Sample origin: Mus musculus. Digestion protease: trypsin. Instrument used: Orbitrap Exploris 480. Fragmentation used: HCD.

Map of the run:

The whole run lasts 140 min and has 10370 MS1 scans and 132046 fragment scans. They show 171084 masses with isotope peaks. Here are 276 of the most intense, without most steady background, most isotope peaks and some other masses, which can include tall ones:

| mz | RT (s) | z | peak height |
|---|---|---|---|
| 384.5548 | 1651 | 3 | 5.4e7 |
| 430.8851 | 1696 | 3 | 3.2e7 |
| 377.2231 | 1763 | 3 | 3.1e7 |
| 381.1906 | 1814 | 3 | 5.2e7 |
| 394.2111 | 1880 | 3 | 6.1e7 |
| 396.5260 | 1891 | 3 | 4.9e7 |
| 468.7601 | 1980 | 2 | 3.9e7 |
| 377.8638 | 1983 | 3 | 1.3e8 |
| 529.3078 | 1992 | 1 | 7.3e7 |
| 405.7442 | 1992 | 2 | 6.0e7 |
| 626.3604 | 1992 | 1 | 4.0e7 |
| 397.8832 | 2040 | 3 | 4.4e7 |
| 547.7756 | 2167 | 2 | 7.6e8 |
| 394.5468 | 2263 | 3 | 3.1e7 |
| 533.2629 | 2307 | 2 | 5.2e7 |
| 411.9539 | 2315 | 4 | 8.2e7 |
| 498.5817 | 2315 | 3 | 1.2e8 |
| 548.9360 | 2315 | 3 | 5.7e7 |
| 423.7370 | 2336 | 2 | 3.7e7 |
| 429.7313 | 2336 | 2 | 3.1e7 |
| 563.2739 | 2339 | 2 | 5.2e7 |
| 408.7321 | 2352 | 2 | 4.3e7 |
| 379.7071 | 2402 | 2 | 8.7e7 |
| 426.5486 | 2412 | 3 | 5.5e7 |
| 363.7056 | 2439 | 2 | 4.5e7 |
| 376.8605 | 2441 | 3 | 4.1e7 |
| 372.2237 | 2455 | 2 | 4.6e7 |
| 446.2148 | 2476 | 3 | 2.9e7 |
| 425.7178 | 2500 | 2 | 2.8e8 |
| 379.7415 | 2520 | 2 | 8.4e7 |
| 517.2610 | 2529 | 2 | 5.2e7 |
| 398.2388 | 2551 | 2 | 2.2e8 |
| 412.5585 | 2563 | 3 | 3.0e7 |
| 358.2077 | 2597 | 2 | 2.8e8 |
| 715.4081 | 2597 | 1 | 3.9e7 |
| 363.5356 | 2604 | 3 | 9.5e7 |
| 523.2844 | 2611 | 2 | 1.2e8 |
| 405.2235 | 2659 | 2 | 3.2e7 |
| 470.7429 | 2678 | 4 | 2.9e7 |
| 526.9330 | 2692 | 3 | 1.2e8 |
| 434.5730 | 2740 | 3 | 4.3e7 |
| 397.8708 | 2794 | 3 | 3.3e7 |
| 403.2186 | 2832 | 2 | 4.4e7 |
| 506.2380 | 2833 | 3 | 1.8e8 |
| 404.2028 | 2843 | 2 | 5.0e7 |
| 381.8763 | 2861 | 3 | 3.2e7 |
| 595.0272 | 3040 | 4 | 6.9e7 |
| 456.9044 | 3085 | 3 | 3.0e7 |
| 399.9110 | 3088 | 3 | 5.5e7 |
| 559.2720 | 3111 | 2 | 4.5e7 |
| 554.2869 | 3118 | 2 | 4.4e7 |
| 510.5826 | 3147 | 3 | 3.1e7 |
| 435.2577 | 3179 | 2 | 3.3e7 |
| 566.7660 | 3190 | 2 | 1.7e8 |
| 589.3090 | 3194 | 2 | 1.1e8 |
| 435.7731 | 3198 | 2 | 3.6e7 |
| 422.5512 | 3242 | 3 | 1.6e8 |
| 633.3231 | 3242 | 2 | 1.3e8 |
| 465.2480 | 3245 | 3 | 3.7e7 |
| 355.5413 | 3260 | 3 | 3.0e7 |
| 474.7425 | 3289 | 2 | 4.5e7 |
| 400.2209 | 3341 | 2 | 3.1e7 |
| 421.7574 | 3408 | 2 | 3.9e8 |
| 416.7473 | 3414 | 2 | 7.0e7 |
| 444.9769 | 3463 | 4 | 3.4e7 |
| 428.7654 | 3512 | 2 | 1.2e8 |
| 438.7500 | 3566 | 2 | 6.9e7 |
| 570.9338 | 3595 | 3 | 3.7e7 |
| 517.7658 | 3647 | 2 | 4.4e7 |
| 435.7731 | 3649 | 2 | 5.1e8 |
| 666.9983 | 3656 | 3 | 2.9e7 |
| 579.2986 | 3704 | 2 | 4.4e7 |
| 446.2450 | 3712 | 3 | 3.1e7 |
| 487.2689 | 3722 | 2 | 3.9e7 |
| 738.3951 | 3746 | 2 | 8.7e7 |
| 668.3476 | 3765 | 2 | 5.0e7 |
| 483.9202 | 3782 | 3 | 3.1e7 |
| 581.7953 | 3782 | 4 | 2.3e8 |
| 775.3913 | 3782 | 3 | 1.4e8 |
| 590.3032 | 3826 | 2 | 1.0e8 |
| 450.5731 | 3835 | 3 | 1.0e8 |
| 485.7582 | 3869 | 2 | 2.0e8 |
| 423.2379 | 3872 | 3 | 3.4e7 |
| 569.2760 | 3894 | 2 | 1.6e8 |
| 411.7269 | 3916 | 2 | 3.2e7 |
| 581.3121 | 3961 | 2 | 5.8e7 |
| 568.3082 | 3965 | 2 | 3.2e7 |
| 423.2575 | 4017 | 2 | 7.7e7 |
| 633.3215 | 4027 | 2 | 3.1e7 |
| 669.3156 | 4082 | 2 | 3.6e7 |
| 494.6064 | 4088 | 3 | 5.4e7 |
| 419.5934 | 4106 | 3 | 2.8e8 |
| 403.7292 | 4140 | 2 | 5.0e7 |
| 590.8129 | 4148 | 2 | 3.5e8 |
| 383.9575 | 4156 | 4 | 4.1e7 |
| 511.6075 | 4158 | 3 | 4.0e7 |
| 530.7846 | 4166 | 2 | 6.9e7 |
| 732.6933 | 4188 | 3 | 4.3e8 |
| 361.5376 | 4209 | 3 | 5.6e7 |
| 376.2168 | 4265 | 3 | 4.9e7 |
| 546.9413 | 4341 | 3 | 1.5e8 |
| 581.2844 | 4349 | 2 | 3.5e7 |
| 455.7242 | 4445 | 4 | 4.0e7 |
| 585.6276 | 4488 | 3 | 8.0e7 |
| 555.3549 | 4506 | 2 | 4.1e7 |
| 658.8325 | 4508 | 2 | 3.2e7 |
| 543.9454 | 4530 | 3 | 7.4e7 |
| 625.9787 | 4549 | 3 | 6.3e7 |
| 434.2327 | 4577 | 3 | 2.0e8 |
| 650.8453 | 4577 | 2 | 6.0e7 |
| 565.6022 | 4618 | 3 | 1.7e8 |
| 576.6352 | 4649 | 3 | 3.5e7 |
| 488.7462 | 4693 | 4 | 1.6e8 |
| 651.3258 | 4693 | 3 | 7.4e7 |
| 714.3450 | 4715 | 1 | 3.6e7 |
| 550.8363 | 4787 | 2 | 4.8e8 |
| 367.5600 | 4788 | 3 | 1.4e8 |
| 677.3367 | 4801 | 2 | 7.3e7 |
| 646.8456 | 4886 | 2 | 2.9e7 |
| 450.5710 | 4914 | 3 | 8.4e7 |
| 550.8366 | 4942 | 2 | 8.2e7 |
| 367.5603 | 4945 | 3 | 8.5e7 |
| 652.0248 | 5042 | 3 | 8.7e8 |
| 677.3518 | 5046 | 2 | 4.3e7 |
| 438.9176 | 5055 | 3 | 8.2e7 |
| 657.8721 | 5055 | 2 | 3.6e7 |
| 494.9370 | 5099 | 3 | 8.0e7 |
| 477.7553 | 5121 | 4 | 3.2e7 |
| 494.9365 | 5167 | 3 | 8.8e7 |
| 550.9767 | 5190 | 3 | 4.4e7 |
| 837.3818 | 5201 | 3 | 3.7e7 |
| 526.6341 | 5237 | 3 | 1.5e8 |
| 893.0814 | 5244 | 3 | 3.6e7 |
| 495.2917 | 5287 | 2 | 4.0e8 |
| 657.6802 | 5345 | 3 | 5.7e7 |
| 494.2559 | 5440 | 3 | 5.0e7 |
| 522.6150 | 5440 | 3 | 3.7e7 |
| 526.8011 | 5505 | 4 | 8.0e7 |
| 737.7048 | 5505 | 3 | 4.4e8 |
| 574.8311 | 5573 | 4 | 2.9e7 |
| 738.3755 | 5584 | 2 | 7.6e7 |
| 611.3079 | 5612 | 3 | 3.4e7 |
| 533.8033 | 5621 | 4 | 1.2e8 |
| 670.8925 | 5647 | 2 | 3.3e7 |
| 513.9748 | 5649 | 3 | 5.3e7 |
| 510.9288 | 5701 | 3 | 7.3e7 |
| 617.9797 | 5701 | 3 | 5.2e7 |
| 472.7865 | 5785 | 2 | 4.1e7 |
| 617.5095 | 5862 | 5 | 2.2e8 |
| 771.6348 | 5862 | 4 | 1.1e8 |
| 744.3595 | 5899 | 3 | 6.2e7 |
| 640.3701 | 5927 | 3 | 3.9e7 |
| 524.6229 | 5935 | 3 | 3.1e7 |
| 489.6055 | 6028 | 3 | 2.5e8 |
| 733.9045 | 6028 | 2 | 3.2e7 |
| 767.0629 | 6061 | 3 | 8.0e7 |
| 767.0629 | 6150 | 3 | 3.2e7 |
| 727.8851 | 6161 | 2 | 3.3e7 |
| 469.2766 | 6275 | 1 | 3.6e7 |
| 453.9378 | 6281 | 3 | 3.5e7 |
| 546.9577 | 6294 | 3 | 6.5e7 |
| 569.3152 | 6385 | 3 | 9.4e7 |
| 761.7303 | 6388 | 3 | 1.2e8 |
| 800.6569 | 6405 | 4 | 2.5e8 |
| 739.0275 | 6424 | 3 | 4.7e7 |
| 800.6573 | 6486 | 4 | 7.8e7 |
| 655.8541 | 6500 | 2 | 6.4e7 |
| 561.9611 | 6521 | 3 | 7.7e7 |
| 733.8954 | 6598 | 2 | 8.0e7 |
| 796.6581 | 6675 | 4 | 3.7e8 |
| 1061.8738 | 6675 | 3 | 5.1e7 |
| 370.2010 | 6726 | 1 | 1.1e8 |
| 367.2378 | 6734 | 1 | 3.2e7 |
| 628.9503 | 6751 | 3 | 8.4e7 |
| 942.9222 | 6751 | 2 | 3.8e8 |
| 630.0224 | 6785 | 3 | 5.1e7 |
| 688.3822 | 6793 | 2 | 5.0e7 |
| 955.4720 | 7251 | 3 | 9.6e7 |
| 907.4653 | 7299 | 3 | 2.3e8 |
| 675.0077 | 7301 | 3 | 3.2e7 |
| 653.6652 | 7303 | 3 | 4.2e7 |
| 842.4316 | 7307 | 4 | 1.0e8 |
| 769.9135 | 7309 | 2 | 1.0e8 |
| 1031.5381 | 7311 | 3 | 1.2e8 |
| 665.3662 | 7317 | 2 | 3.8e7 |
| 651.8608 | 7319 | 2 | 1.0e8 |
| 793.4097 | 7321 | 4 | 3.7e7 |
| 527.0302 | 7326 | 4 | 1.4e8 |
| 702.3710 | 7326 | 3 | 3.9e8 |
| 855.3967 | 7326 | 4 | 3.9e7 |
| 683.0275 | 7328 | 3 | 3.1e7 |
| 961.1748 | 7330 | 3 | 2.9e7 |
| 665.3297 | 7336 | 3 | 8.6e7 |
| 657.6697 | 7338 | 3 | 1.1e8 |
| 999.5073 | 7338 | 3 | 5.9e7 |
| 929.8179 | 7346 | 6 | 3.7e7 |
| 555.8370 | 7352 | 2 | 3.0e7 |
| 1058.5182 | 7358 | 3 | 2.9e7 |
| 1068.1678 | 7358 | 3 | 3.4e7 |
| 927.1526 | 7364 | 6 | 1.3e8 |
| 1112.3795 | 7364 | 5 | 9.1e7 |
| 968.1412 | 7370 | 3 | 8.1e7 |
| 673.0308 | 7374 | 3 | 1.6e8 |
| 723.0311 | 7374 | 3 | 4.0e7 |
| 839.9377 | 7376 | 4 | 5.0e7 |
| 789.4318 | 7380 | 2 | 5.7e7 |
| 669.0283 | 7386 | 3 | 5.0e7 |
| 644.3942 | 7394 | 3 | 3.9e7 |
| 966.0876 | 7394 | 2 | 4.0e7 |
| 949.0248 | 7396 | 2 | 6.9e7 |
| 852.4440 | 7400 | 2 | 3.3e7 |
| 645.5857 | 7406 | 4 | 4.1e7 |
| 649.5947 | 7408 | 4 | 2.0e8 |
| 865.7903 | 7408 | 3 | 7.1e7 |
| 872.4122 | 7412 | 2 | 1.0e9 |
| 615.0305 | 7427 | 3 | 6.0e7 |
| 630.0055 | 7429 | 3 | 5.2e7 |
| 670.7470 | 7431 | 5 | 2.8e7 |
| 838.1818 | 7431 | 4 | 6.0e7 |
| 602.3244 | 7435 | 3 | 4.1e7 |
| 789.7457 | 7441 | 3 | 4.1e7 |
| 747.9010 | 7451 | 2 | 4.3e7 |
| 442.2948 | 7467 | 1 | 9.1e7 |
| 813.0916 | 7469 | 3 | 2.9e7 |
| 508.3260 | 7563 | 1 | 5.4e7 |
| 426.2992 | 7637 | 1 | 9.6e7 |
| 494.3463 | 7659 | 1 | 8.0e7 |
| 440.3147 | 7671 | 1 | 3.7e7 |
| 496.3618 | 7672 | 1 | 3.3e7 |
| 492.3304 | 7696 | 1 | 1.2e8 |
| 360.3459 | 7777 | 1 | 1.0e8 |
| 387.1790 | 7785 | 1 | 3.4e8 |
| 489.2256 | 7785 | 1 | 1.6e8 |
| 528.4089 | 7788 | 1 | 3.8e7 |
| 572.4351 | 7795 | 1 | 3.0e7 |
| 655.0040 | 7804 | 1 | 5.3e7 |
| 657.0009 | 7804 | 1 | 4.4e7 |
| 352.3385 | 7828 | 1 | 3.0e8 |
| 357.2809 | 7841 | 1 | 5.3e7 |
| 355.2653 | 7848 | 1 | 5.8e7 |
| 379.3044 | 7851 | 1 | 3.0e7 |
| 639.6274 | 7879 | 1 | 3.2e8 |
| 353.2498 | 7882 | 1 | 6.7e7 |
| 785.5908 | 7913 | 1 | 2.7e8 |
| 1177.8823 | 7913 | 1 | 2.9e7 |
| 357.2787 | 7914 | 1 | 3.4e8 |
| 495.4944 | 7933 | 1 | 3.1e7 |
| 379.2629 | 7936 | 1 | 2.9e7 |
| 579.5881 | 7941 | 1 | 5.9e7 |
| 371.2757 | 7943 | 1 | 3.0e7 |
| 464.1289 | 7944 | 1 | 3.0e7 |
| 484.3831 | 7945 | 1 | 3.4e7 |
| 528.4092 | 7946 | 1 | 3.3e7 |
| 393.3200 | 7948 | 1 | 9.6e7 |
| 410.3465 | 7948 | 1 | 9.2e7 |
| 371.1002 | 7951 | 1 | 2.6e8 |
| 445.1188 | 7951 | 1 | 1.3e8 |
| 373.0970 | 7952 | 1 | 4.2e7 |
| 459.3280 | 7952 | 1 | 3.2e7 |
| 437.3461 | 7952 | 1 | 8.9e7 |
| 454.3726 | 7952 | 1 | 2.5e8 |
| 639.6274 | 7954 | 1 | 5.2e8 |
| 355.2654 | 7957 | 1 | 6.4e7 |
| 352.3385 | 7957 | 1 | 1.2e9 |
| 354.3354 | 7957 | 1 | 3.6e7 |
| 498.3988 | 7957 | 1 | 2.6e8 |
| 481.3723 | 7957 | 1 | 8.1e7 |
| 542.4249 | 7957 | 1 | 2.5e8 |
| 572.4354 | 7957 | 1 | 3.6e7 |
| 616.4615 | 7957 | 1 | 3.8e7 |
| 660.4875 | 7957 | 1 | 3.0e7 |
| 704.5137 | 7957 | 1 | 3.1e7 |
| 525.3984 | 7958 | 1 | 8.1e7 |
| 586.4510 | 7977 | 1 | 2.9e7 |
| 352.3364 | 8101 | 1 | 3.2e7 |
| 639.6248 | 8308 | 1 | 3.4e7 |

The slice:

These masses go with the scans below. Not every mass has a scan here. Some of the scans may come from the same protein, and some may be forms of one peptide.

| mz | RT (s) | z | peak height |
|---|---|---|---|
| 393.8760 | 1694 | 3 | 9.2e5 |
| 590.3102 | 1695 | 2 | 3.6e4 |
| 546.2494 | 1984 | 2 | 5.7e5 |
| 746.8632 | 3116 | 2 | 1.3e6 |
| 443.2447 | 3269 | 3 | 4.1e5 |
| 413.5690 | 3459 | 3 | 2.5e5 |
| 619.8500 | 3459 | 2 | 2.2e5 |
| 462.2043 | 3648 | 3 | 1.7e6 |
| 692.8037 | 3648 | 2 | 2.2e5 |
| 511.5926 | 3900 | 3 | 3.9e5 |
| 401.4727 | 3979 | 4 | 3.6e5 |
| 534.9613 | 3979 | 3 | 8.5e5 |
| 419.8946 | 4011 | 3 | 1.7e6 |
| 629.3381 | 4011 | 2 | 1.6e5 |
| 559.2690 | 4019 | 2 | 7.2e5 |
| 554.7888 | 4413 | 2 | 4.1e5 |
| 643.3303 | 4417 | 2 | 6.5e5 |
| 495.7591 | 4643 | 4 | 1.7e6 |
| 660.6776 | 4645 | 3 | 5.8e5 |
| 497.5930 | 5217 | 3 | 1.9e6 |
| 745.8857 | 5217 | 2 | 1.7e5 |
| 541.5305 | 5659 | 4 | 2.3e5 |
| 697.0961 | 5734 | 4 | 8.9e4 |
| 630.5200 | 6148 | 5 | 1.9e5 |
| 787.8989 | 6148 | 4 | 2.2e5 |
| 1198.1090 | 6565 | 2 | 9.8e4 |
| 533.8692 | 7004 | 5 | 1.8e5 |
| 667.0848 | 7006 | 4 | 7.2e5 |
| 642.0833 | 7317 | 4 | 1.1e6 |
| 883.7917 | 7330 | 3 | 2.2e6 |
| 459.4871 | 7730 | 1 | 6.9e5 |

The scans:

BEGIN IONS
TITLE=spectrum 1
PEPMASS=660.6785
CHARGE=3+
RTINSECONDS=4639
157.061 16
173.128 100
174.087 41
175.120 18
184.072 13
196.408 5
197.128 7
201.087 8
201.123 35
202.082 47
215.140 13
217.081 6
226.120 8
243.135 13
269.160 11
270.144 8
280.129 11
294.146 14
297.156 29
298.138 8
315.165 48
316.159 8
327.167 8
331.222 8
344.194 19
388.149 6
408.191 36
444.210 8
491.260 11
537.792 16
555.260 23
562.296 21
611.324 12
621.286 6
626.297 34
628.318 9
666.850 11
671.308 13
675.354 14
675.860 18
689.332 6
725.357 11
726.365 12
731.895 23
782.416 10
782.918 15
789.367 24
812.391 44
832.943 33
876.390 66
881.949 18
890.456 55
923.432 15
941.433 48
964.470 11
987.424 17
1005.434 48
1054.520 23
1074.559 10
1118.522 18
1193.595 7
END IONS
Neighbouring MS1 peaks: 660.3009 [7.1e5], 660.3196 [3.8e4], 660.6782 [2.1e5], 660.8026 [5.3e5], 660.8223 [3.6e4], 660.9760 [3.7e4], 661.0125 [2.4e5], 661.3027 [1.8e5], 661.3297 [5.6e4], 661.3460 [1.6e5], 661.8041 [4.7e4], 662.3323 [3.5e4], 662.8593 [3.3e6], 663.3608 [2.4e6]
Proposed sequence: SLDTTLQFPYKEPERR
Confidence: 99%
Interpreted peaks:
y1	175.120
y2	331.222
y8	1074.559
y8²⁺	537.792
y9²⁺	611.324
y10²⁺	675.354
y11²⁺	731.895
y12²⁺	782.416
y13²⁺	832.943
y14²⁺	890.456
b2	201.123
y14-NH3²⁺	881.949
b3-H2O	298.138
a2	173.128
y10²⁺ isotope	675.860
y12²⁺ isotope	782.918
Further peaks fit a co-eluting peptide: NSLESYAFNM[+15.9949]K/2 at m/z 660.30, with b2 202.082, b3 315.165, y3 408.191, b4 444.210, y4 555.260, y5 626.297, y6 789.367, y7 876.390, y8 1005.434, y9 1118.522

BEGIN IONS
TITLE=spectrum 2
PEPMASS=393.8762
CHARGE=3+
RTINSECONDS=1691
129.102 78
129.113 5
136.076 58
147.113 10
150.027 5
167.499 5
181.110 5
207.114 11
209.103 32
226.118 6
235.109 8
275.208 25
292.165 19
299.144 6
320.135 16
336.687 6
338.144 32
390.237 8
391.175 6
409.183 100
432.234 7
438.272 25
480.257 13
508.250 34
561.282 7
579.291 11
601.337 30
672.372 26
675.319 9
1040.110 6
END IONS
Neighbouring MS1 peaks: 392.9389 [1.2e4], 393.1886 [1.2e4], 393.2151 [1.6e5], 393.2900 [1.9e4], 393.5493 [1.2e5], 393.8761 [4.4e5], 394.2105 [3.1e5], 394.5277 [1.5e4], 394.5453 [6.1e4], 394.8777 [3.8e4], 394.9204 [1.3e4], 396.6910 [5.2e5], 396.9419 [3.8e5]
Proposed sequence: HAEAVAYYKK
Confidence: 99%
Interpreted peaks:
y1	147.113
y2	275.208
y3	438.272
y4	601.337
y5	672.372
y5²⁺	336.687
b2	209.103
b3	338.144
b4	409.183
b5	508.250
b6	579.291
y1-H2O	129.102
b3-H2O	320.135
b4-H2O	391.175
b6-H2O	561.282
a2	181.110
a5	480.257
int AY-CO	207.114
int AY	235.109
int YK	292.165
imm. Y	136.076

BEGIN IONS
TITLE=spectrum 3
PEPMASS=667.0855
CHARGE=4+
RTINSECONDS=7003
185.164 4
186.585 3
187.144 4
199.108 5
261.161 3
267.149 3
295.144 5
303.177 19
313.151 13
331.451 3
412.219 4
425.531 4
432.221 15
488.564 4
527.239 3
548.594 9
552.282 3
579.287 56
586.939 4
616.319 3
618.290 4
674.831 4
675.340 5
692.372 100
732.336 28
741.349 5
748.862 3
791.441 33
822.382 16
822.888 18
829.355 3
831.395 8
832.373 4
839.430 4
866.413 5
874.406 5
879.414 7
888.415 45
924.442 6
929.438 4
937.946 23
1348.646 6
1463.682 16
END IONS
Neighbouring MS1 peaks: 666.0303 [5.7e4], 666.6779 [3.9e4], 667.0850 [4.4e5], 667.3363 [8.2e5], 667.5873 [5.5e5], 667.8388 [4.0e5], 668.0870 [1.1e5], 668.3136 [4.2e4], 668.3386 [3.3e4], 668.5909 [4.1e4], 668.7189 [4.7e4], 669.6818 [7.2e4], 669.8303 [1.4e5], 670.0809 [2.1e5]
Proposed sequence: FFKEHDFFHLDPTNVVLFEQR
Confidence: 99%
Interpreted peaks:
y2	303.177
y3	432.221
y4	579.287
y5	692.372
y6	791.441
b2	295.144
b4	552.282
b9²⁺	618.290
b10	1348.646
b10²⁺	674.831
b11	1463.682
b11²⁺	732.336
b11³⁺	488.564
b13²⁺	831.395
b14²⁺	888.415
b15²⁺	937.946
y5-NH3	675.340
b13-H2O²⁺	822.382
b13-NH3²⁺	822.888
b14-H2O²⁺	879.414
b15-NH3²⁺	929.438
a2	267.149
int PT	199.108
int LF	261.161
int PTN	313.151
int PTNV	412.219

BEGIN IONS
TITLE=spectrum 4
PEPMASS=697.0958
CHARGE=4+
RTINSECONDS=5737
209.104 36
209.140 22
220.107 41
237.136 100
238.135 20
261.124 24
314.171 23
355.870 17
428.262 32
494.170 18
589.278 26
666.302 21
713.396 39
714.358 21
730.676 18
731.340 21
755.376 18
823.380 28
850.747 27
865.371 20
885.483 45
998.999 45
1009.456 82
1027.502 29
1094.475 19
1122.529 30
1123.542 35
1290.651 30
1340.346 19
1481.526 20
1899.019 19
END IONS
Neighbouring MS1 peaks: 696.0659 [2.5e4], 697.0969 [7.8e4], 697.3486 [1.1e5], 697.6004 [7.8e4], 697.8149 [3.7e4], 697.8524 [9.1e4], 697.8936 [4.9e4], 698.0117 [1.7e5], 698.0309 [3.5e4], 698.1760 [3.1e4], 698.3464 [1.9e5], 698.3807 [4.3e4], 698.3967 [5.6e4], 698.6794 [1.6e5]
Proposed sequence: VHPYVHGPPQDLSVHLWYAGPMER
Confidence: 90%
Interpreted peaks:
y5	589.278
y7	823.380
y8	1009.456
y9	1122.529
b2	237.136
b13²⁺	714.358
y3-H2O²⁺	209.104
b14-NH3²⁺	755.376
a2	209.140
int PY	261.124
y9 isotope	1123.542

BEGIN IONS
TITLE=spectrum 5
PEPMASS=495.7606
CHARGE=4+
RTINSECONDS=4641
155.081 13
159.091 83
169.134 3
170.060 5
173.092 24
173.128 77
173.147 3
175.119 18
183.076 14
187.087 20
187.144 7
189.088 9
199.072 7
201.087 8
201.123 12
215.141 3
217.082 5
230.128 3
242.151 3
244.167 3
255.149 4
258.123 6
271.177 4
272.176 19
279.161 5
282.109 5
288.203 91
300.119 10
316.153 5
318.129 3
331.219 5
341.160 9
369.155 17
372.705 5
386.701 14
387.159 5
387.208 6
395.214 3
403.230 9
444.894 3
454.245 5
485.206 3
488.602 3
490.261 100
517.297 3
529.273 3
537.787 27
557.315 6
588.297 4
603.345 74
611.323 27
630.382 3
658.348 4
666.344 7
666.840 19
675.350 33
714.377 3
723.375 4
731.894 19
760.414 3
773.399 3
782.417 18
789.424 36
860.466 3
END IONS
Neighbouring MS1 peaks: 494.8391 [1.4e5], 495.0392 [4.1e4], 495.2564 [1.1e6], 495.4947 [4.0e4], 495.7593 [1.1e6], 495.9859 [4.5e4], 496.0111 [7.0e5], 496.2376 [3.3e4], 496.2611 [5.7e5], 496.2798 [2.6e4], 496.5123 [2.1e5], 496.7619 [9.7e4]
The same neutral mass as scan 1, at another charge and at about the same time. Shared peaks include scan 1's b2, y1, y2, y8²⁺, y9²⁺, y10²⁺, y11²⁺ and y12²⁺.
Proposed sequence: SLDTTLQFPYKEPERR
Confidence: 99%
Interpreted peaks:
y1	175.119
y2	331.219
y4	557.315
y4²⁺	279.161
y8²⁺	537.787
y9²⁺	611.323
y10²⁺	675.350
y11²⁺	731.894
y12²⁺	782.417
b2	201.123
b3	316.153
y8-NH3²⁺	529.273
y10-H2O²⁺	666.344
y10-NH3²⁺	666.840
y11-NH3²⁺	723.375
a2	173.128
int DTT-H2O	300.119
int DTT	318.129
Further peaks fit a co-eluting peptide: EAWISDIR/2 at m/z 495.26, with b2 201.087, y2 288.203, y3 403.230, y4 490.261, y5 603.345, y6 789.424, y7 860.466

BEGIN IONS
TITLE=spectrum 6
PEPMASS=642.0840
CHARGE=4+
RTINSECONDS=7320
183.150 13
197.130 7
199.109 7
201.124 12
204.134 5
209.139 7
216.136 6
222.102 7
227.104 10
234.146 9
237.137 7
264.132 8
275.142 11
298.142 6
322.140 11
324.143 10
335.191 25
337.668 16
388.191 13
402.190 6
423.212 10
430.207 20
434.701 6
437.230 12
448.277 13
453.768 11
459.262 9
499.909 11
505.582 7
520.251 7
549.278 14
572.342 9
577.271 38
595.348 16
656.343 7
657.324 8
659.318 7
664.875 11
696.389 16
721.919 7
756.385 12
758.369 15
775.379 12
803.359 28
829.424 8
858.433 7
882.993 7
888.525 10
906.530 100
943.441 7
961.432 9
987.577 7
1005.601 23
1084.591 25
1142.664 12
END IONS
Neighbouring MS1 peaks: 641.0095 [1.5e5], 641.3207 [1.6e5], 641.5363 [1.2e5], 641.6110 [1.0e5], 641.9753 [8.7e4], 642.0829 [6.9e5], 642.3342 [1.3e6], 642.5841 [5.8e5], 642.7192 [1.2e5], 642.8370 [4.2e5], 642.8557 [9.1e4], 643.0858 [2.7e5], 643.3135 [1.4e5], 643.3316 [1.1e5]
Proposed sequence: GSERFPETGYLWHVPLTFITSK
Confidence: 99%
Interpreted peaks:
y2	234.146
y3	335.191
y4	448.277
y5	595.348
y6	696.389
y8	906.530
y8²⁺	453.768
y9	1005.601
y10	1142.664
y11²⁺	664.875
b4	430.207
b5	577.271
b6²⁺	337.668
b7	803.359
b7²⁺	402.190
b9	961.432
y2-H2O	216.136
y8-H2O	888.525
y9-H2O	987.577
b9-H2O	943.441
a5	549.278
a7	775.379
int VP	197.130
int PE-CO	199.109
int HV-CO	209.139
int PE	227.104
int HV	237.137
int TGY	322.140
int WHV	423.212
int LWH	437.230
int PLTF	459.262
int SERF	520.251
int PLTFI	572.342

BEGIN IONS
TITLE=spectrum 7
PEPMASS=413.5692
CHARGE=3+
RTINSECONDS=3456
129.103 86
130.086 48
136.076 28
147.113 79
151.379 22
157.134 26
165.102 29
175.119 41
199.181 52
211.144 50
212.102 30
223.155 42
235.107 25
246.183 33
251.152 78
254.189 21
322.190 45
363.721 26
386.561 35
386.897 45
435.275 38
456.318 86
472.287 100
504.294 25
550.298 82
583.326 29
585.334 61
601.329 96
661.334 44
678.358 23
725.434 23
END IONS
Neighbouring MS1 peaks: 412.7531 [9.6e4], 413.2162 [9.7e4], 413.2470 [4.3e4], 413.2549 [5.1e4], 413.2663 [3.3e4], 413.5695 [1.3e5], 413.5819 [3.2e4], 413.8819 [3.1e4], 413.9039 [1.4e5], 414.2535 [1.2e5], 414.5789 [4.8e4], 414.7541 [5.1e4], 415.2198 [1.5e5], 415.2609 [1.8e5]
Proposed sequence: HLAISNM[+15.9949]PLVK
Confidence: 99%
Interpreted peaks:
y1	147.113
y2	246.183
y4	456.318
b2	251.152
b3	322.190
b4	435.275
y1-H2O	129.103
y1-NH3	130.086
b5-H2O	504.294
a2	223.155

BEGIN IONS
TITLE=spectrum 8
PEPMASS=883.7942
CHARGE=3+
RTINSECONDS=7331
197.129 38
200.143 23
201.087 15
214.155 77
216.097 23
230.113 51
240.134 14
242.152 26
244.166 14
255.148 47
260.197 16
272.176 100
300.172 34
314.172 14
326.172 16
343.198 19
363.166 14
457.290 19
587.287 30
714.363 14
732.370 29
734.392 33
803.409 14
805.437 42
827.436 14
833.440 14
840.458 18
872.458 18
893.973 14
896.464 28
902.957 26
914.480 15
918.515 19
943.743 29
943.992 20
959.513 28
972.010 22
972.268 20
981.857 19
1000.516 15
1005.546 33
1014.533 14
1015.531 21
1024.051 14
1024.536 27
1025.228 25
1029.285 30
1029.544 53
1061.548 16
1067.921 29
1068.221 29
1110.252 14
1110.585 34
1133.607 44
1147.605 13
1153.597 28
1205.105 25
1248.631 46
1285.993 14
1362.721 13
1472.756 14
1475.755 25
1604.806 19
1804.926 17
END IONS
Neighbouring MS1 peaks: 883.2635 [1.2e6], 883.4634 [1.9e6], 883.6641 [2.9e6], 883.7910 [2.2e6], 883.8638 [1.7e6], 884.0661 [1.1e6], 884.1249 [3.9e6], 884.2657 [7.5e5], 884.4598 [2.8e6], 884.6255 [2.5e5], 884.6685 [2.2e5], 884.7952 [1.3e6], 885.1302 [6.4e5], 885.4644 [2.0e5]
Proposed sequence: QITNFQLSIENLDQSLANYGRPK
Confidence: 99%
Interpreted peaks:
y2	244.166
y4	457.290
y6	734.392
y7	805.437
y8	918.515
y9	1005.546
y10	1133.607
y11	1248.631
y13	1475.755
y14	1604.806
y16	1804.926
y16²⁺	902.957
y17²⁺	959.513
y21³⁺	803.409
b2	242.152
b3	343.198
b6	732.370
y16-H2O²⁺	893.973
y18-H2O²⁺	1014.533
b3-NH3	326.172
b5-NH3	587.287
b6-H2O	714.363
b7-H2O	827.436
b8-H2O	914.480
a2	214.155
int TNF	363.166

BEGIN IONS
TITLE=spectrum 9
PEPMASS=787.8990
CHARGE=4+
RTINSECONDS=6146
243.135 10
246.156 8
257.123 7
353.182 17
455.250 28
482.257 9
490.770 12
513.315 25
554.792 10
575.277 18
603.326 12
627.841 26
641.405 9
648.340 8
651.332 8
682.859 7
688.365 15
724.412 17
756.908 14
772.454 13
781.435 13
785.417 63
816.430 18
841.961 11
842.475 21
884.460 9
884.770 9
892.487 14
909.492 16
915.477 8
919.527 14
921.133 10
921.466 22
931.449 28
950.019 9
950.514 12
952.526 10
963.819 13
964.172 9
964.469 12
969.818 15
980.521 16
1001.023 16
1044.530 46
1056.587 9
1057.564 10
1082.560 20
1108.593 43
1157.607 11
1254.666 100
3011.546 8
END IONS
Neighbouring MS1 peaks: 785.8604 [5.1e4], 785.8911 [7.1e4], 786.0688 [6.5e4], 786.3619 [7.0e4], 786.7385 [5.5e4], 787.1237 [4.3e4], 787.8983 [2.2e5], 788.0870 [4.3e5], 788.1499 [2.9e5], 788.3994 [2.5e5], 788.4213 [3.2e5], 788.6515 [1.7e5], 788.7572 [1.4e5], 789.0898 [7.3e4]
Proposed sequence: EIQQTEEKYTDTLGSIQQHFMKPLQR
Confidence: 90%
Interpreted peaks:
y4	513.315
y5	641.405
y6	772.454
y7	919.527
y8	1056.587
y12²⁺	756.908
y13²⁺	785.417
y14²⁺	841.961
y15²⁺	892.487
b2	243.135
b9²⁺	575.277
y10-NH3²⁺	648.340
b3-H2O	353.182
Further peaks fit a co-eluting peptide: VGRPSNIGQAQPIIDQLAEEAR/3 at m/z 788.09, with y2 246.156, y6 688.365, b7 724.412, b8 781.435, b9 909.492, y8 931.449, y9 1044.530, b11 1108.593, y11 1254.666

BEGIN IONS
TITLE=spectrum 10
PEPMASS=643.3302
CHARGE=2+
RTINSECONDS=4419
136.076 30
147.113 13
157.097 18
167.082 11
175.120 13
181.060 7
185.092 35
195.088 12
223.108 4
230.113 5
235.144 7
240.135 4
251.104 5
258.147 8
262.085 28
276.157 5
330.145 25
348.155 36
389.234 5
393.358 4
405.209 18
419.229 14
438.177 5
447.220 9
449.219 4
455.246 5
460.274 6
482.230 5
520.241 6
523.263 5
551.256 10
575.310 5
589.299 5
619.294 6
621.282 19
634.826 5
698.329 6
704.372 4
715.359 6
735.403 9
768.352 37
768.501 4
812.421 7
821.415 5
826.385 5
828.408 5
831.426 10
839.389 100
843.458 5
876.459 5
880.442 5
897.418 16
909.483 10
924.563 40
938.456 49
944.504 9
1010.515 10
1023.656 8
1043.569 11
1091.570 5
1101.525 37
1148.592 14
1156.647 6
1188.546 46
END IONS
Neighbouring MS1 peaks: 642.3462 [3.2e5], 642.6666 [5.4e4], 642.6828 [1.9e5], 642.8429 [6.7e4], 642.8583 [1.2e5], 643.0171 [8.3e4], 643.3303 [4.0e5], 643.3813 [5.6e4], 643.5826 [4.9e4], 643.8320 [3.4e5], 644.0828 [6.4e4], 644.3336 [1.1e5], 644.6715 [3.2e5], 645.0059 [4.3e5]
Proposed sequence: HGNEIFQALEK
Confidence: 99%
Interpreted peaks:
y1	147.113
y2	276.157
y3	389.234
y4	460.274
y6	735.403
y9	1091.570
y10	1148.592
b2	195.088
b4	438.177
b5	551.256
b6	698.329
b7	826.385
b8	897.418
b8²⁺	449.219
b9	1010.515
y2-H2O	258.147
a5	523.263
parent-NH3²⁺	634.826

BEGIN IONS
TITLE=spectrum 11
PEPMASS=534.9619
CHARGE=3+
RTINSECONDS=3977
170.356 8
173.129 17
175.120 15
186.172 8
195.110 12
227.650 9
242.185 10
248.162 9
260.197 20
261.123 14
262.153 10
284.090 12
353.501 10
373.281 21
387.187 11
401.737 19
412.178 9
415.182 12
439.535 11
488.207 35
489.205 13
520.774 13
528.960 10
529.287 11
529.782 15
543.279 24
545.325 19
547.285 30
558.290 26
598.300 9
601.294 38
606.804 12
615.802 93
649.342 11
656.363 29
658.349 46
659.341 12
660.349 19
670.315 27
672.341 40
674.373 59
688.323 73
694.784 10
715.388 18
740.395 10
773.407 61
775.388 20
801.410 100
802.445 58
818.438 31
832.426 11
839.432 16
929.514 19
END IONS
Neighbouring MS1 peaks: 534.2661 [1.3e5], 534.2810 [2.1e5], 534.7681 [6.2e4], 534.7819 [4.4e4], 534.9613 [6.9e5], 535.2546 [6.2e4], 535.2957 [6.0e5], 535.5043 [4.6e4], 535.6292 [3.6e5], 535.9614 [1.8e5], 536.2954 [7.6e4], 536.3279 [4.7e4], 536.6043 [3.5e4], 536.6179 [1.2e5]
Proposed sequence: DRSELSLKEGDIIK
Confidence: 99%
Interpreted peaks:
y2	260.197
y3	373.281
y5	545.325
y6	674.373
y7²⁺	401.737
b4	488.207
b5	601.294
b6	688.323
b7	801.410
b8	929.514
b9²⁺	529.782
b10²⁺	558.290
b11²⁺	615.802
b12²⁺	672.341
y2-H2O	242.185
y6-H2O	656.363
b6-H2O	670.315
b9-H2O²⁺	520.774
b11-H2O²⁺	606.804
parent-H2O³⁺	528.960
parent-NH3³⁺	529.287
int EGDI	415.182

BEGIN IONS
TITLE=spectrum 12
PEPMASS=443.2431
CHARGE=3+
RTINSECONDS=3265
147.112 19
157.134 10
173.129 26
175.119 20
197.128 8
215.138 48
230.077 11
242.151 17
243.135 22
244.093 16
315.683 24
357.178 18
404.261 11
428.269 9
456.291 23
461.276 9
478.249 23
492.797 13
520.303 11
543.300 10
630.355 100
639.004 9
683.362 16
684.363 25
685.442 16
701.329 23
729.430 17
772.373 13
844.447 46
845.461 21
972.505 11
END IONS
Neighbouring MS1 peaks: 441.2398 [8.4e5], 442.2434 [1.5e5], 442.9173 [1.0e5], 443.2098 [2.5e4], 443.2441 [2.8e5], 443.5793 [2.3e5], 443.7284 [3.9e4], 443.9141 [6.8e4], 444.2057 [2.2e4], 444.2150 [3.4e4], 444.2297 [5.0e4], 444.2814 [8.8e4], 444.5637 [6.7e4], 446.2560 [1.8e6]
Proposed sequence: LELQDVPEKTR
Confidence: 99%
Interpreted peaks:
y1	175.119
y3	404.261
y5	630.355
y5²⁺	315.683
y6	729.430
y7	844.447
y8	972.505
y9²⁺	543.300
b2	243.135
y8-NH3²⁺	478.249
a2	215.138
int VP	197.128
int LQ	242.151
int QD	244.093
int LQD	357.178

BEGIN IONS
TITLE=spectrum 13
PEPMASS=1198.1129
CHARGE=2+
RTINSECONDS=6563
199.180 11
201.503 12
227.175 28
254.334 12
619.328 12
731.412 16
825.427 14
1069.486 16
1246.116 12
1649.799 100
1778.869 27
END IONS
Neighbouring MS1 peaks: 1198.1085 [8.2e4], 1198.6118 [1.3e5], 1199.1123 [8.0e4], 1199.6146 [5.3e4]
Proposed sequence: LIVYQEPTDGNSFSLSQEVLR
Confidence: 60%
Interpreted peaks:
y6	731.412
y15	1649.799
y16	1778.869
b2	227.175
a2	199.180

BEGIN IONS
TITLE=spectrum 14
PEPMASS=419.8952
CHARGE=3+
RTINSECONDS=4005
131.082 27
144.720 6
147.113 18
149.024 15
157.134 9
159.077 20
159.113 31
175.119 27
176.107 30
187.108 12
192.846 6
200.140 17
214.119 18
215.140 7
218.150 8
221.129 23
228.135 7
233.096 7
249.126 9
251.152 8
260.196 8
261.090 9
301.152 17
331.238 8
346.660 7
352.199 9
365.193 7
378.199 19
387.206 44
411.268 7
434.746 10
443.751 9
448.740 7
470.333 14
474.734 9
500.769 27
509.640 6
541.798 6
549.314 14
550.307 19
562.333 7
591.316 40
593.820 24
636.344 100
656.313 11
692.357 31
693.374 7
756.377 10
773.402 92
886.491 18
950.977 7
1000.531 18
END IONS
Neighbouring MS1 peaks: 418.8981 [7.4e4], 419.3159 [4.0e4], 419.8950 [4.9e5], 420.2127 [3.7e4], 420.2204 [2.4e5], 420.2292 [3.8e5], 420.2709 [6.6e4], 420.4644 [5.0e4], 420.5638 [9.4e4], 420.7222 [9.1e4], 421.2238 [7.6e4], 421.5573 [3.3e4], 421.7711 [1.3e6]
Proposed sequence: ASVNLHSFQVR
Confidence: 99%
Interpreted peaks:
y1	175.119
y4	549.314
y5	636.344
y6	773.402
y6²⁺	387.206
y7	886.491
y7²⁺	443.751
y8	1000.531
y8²⁺	500.769
y9²⁺	550.307
y10²⁺	593.820
b2	159.077
y6-NH3	756.377
y6-H2O²⁺	378.199
y7-H2O²⁺	434.746
y9-NH3²⁺	541.798
a2	131.082
int SV-CO	159.113
int SV	187.108
int NL-CO	200.140
int VN	214.119
int NL	228.135
int LH	251.152
int SVN	301.152
int NLH	365.193

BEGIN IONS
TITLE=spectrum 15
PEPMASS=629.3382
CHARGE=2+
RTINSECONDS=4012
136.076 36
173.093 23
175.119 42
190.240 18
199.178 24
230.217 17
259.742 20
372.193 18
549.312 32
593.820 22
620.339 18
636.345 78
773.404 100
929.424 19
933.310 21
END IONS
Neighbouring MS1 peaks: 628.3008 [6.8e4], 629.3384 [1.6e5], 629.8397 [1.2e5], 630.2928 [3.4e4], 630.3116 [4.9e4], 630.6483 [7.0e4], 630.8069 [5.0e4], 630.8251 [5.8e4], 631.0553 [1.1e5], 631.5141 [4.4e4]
Same neutral mass as scan 14, at another charge and at about the same time. The peaks in common include scan 14's y1, y4, y5, y6 and y10²⁺.
Proposed sequence: ASVNLHSFQVR
Confidence: 99%
Interpreted peaks:
y1	175.119
y4	549.312
y5	636.345
y6	773.404
y10²⁺	593.820

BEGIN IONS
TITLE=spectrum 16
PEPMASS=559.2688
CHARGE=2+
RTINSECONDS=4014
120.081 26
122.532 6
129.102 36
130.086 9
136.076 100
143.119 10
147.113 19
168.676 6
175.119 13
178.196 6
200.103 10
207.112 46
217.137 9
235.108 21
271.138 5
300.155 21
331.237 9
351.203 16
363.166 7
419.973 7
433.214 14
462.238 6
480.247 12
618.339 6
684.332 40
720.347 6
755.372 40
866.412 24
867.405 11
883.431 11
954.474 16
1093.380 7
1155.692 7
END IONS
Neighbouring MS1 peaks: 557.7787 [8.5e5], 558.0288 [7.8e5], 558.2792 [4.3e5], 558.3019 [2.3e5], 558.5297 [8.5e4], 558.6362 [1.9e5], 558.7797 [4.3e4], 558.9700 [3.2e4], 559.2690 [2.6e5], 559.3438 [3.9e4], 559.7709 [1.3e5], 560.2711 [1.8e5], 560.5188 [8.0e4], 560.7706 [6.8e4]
Proposed sequence: YAQAGFEGFK
Confidence: 99%
Interpreted peaks:
y1	147.113
y3	351.203
y4	480.247
y6	684.332
y7	755.372
y8	883.431
y9	954.474
b2	235.108
b3	363.166
y1-H2O	129.102
y1-NH3	130.086
y4-H2O	462.238
y8-NH3	866.412
y8-H2O²⁺	433.214
a2	207.112
int AQ	200.103
imm. F	120.081
imm. Y	136.076

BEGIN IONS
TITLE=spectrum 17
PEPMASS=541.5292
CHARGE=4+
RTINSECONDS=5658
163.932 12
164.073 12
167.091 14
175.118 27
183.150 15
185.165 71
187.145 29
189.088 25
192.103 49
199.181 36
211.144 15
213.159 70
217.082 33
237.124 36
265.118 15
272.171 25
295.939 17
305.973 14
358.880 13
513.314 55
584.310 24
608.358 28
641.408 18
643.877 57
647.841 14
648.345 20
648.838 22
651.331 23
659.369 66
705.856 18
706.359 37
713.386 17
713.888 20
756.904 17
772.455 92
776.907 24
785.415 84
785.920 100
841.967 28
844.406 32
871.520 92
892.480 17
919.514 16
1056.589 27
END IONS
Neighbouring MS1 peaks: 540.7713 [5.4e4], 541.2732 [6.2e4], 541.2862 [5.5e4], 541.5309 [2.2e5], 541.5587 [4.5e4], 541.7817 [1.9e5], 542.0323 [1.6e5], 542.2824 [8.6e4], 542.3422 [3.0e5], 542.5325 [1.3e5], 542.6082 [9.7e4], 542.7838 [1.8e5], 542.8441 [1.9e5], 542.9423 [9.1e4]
Compared with scan 9, the neutral mass is about 985.48 Da lighter. Recurring here: that scan's y5, y6, y7, y8, y12²⁺, y13²⁺, y14²⁺ and y15²⁺.
Proposed sequence: YTDTLGSIQQHFMKPLQR
Confidence: 99%
Interpreted peaks:
y1	175.118
y4	513.314
y5	641.408
y6	772.455
y7	919.514
y8	1056.589
y11²⁺	713.386
y12²⁺	756.904
y13²⁺	785.415
y14²⁺	841.967
y15²⁺	892.480
b2	265.118
y9-NH3²⁺	584.310
y10-NH3²⁺	648.345
y13-NH3²⁺	776.907
a2	237.124
y11²⁺ isotope	713.888
y13²⁺ isotope	785.920

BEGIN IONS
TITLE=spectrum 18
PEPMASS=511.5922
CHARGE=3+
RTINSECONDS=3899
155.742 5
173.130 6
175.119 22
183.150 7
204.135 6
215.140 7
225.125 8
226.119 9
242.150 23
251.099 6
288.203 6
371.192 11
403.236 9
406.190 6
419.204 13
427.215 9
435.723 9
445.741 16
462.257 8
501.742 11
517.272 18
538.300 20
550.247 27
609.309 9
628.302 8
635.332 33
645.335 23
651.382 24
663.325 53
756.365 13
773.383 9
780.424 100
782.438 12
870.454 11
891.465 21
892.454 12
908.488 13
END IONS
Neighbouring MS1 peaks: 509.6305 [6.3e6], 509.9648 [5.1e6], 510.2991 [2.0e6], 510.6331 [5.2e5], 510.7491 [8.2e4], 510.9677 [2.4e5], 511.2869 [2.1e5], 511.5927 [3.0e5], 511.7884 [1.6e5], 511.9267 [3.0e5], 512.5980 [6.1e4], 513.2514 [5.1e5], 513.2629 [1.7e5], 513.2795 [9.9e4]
Proposed sequence: FRDMLPQQNIDR
Confidence: 99%
Interpreted peaks:
y1	175.119
y3	403.236
y4	517.272
y5	645.335
y6	773.383
y7	870.454
y7²⁺	435.723
b3	419.204
b4	550.247
b5	663.325
y5-NH3	628.302
y6-NH3	756.365
y7-NH3²⁺	427.215
a5	635.332
Further peaks fit a co-eluting peptide: LQELYISR/2 at m/z 511.29, with b2 242.150, b3 371.192, y4 538.300, y5 651.382, y6 780.424, y7 908.488

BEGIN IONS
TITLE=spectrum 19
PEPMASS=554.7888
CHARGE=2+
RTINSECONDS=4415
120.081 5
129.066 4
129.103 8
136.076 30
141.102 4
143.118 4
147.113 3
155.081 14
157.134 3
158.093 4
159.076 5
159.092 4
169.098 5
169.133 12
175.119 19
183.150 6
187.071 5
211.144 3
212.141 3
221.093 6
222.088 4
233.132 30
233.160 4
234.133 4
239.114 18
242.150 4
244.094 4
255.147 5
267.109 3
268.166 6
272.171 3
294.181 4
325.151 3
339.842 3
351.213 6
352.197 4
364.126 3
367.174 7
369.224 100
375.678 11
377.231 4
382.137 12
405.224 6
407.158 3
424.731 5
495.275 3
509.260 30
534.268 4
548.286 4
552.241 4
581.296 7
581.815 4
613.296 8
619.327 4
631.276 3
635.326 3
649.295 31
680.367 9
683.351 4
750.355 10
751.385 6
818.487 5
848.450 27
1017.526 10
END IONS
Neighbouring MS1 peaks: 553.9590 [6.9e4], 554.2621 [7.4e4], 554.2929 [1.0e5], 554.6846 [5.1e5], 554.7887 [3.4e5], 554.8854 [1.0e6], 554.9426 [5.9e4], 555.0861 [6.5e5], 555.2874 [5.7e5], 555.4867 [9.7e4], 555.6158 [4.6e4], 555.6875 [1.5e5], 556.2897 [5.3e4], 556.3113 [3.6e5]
Proposed sequence: M[+15.9949]LPAVTFEGK
Confidence: 99%
Interpreted peaks:
y1	147.113
y5	581.296
y6	680.367
y7	751.385
y8	848.450
y8²⁺	424.731
y1-H2O	129.103
b3-CH4SO	294.181
a2	233.132
imm. F	120.081
Further peaks fit a co-eluting peptide: THQKPIIQSEYGADAIPGIHEDPPR/5 at m/z 554.69, with y1 175.119, b2 239.114, y2 272.171, b3 367.174, y3 369.224, y5 613.296, y6 750.355, b7 818.487

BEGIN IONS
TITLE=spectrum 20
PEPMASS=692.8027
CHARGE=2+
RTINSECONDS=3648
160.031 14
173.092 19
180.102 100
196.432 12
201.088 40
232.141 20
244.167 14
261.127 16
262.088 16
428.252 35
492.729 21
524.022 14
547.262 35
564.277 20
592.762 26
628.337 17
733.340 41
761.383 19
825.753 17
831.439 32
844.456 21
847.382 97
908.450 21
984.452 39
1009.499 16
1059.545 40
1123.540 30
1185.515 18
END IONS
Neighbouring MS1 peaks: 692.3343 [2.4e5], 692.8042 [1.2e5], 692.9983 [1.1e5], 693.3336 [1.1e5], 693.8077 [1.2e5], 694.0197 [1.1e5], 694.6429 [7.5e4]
Proposed sequence: AEAEHNWWEGR
Confidence: 99%
Interpreted peaks:
y2	232.141
y4	547.262
y5	733.340
y6	847.382
y7	984.452
y7²⁺	492.729
y9²⁺	592.762
b2	201.088
a2	173.092
Further peaks fit a co-eluting peptide: IM[+15.9949]NTFSVM[+15.9949]PSPK/2 at m/z 692.33, with y2 244.167, b2 261.127, y4 428.252, y7 761.383, y8 908.450, y9 1009.499, y10 1123.540

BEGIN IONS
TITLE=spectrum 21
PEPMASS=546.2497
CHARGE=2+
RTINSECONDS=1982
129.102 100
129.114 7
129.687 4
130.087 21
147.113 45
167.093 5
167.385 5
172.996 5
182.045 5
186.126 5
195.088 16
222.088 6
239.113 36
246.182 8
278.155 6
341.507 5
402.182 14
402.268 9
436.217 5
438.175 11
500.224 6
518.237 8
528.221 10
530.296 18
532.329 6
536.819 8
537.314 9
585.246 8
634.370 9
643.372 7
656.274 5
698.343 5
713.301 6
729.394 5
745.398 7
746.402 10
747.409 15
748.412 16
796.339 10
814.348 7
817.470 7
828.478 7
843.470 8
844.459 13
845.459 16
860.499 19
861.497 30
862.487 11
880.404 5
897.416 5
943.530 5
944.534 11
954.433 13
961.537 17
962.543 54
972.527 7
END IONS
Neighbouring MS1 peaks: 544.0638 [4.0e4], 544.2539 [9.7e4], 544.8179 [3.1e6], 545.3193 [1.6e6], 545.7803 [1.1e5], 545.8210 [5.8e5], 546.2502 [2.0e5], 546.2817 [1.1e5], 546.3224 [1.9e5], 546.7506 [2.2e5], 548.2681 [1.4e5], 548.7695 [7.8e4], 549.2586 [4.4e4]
Proposed sequence: HGQDFAGTMK
Confidence: 99%
Interpreted peaks:
y1	147.113
y2	278.155
y4	436.217
y8	897.416
y9	954.433
b2	195.088
b4	438.175
b5	585.246
b6	656.274
b7	713.301
b8	814.348
y1-H2O	129.102
y1-NH3	130.087
y8-NH3	880.404
b8-H2O	796.339
a2	167.093

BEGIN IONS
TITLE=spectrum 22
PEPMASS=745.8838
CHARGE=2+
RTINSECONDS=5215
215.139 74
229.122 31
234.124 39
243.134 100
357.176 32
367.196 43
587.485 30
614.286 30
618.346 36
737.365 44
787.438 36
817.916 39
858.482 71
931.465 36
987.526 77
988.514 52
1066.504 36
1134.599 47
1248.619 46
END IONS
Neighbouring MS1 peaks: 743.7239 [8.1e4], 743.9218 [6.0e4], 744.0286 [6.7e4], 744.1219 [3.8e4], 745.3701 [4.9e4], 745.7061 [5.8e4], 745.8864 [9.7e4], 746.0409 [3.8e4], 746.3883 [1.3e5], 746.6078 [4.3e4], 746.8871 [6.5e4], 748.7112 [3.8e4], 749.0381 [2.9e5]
Proposed sequence: LENFEAAVHLYGK
Confidence: 99%
Interpreted peaks:
y3	367.196
y7	787.438
y8	858.482
y9	987.526
y10	1134.599
y11	1248.619
b2	243.134
b3	357.176
a2	215.139
parent-NH3²⁺	737.365

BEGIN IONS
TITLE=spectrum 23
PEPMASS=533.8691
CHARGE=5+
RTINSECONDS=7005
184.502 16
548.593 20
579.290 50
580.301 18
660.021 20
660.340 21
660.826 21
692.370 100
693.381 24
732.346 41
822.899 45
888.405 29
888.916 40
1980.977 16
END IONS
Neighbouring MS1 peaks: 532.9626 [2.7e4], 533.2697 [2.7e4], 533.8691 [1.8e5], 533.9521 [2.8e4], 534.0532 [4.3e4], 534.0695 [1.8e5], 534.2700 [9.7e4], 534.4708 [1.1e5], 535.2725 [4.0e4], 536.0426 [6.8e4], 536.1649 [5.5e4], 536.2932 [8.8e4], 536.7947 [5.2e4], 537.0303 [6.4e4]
The same neutral mass as scan 3, in a different charge state and at about the same time. Shared peaks include that scan's b11²⁺, b14²⁺, y4 and y5.
Proposed sequence: FFKEHDFFHLDPTNVVLFEQR
Confidence: 60%
Interpreted peaks:
y4	579.290
y5	692.370
b11²⁺	732.346
b14²⁺	888.405

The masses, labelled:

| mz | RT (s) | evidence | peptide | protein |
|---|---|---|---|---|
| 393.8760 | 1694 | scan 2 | HAEAVAYYKK | Sgta |
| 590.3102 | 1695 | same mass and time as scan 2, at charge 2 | HAEAVAYYKK | Sgta |
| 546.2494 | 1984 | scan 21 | HGQDFAGTMK | Vav1 |
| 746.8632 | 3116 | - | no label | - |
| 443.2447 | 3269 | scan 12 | LELQDVPEKTR | Dok2 |
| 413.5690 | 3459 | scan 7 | HLAISNM[+15.9949]PLVK | Erap1 |
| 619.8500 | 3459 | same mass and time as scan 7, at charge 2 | HLAISNM[+15.9949]PLVK | Erap1 |
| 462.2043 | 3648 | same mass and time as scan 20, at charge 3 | AEAEHNWWEGR | Vav1 |
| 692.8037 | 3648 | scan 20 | AEAEHNWWEGR | Vav1 |
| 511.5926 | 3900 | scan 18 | FRDMLPQQNIDR | Sting1 |
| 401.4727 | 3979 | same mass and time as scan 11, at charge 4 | DRSELSLKEGDIIK | Vav1 |
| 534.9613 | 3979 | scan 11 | DRSELSLKEGDIIK | Vav1 |
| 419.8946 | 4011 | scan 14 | ASVNLHSFQVR | Vav1 |
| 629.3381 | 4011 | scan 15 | ASVNLHSFQVR | Vav1 |
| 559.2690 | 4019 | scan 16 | YAQAGFEGFK | Snrnp200 |
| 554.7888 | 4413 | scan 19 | M[+15.9949]LPAVTFEGK | Uap1l1 |
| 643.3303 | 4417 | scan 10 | HGNEIFQALEK | Dok2 |
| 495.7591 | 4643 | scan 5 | SLDTTLQFPYKEPERR | Vav1 |
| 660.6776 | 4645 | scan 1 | SLDTTLQFPYKEPERR | Vav1 |
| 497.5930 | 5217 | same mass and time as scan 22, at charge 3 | LENFEAAVHLYGK | Sgta |
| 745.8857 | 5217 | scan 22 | LENFEAAVHLYGK | Sgta |
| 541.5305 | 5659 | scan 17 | YTDTLGSIQQHFMKPLQR | Vav1 |
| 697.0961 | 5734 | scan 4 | VHPYVHGPPQDLSVHLWYAGPMER | Vav1 |
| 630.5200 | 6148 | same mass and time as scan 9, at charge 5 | EIQQTEEKYTDTLGSIQQHFMKPLQR | Vav1 |
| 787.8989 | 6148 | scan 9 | EIQQTEEKYTDTLGSIQQHFMKPLQR | Vav1 |
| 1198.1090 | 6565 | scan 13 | LIVYQEPTDGNSFSLSQEVLR (uncertain) | Sting1, if the peptide is right |
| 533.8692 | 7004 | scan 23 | FFKEHDFFHLDPTNVVLFEQR (uncertain) | Uap1l1, if the peptide is right |
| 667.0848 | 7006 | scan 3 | FFKEHDFFHLDPTNVVLFEQR | Uap1l1 |
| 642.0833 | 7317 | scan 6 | GSERFPETGYLWHVPLTFITSK | Erap1 |
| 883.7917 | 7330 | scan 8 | QITNFQLSIENLDQSLANYGRPK | Vav1 |
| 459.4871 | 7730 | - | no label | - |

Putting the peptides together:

- Scans 1, 4, 5, 8, 9, 11, 14, 15, 17, 20 and 21: 9 peptides of Proto-oncogene vav (Vav1, P27870). These scans cover residues 201-226, 382-404, 445-455, 567-576, 630-640, 655-678, 756-771 and 797-810 of its 845 residues.
- Scans 2 and 22: 2 peptides of Small glutamine-rich tetratricopeptide repeat-containing protein alpha (Sgta, Q8BJU0). These scans cover residues 105-117 and 176-185 of its 315 residues.
- Scans 3 and 19: 2 peptides of UDP-N-acetylhexosamine pyrophosphorylase-like protein 1 (Uap1l1, Q3TW96). These scans cover residues 180-210 of its 507 residues. Scan 23 may belong here too.
- Scans 6 and 7: 2 peptides of Endoplasmic reticulum aminopeptidase 1 (Erap1, Q9EQH2). These scans cover residues 202-212 and 541-562 of its 930 residues.
- Scans 10 and 12: 2 peptides of Docking protein 2 (Dok2, O70469). These scans cover residues 44-54 and 232-242 of its 412 residues.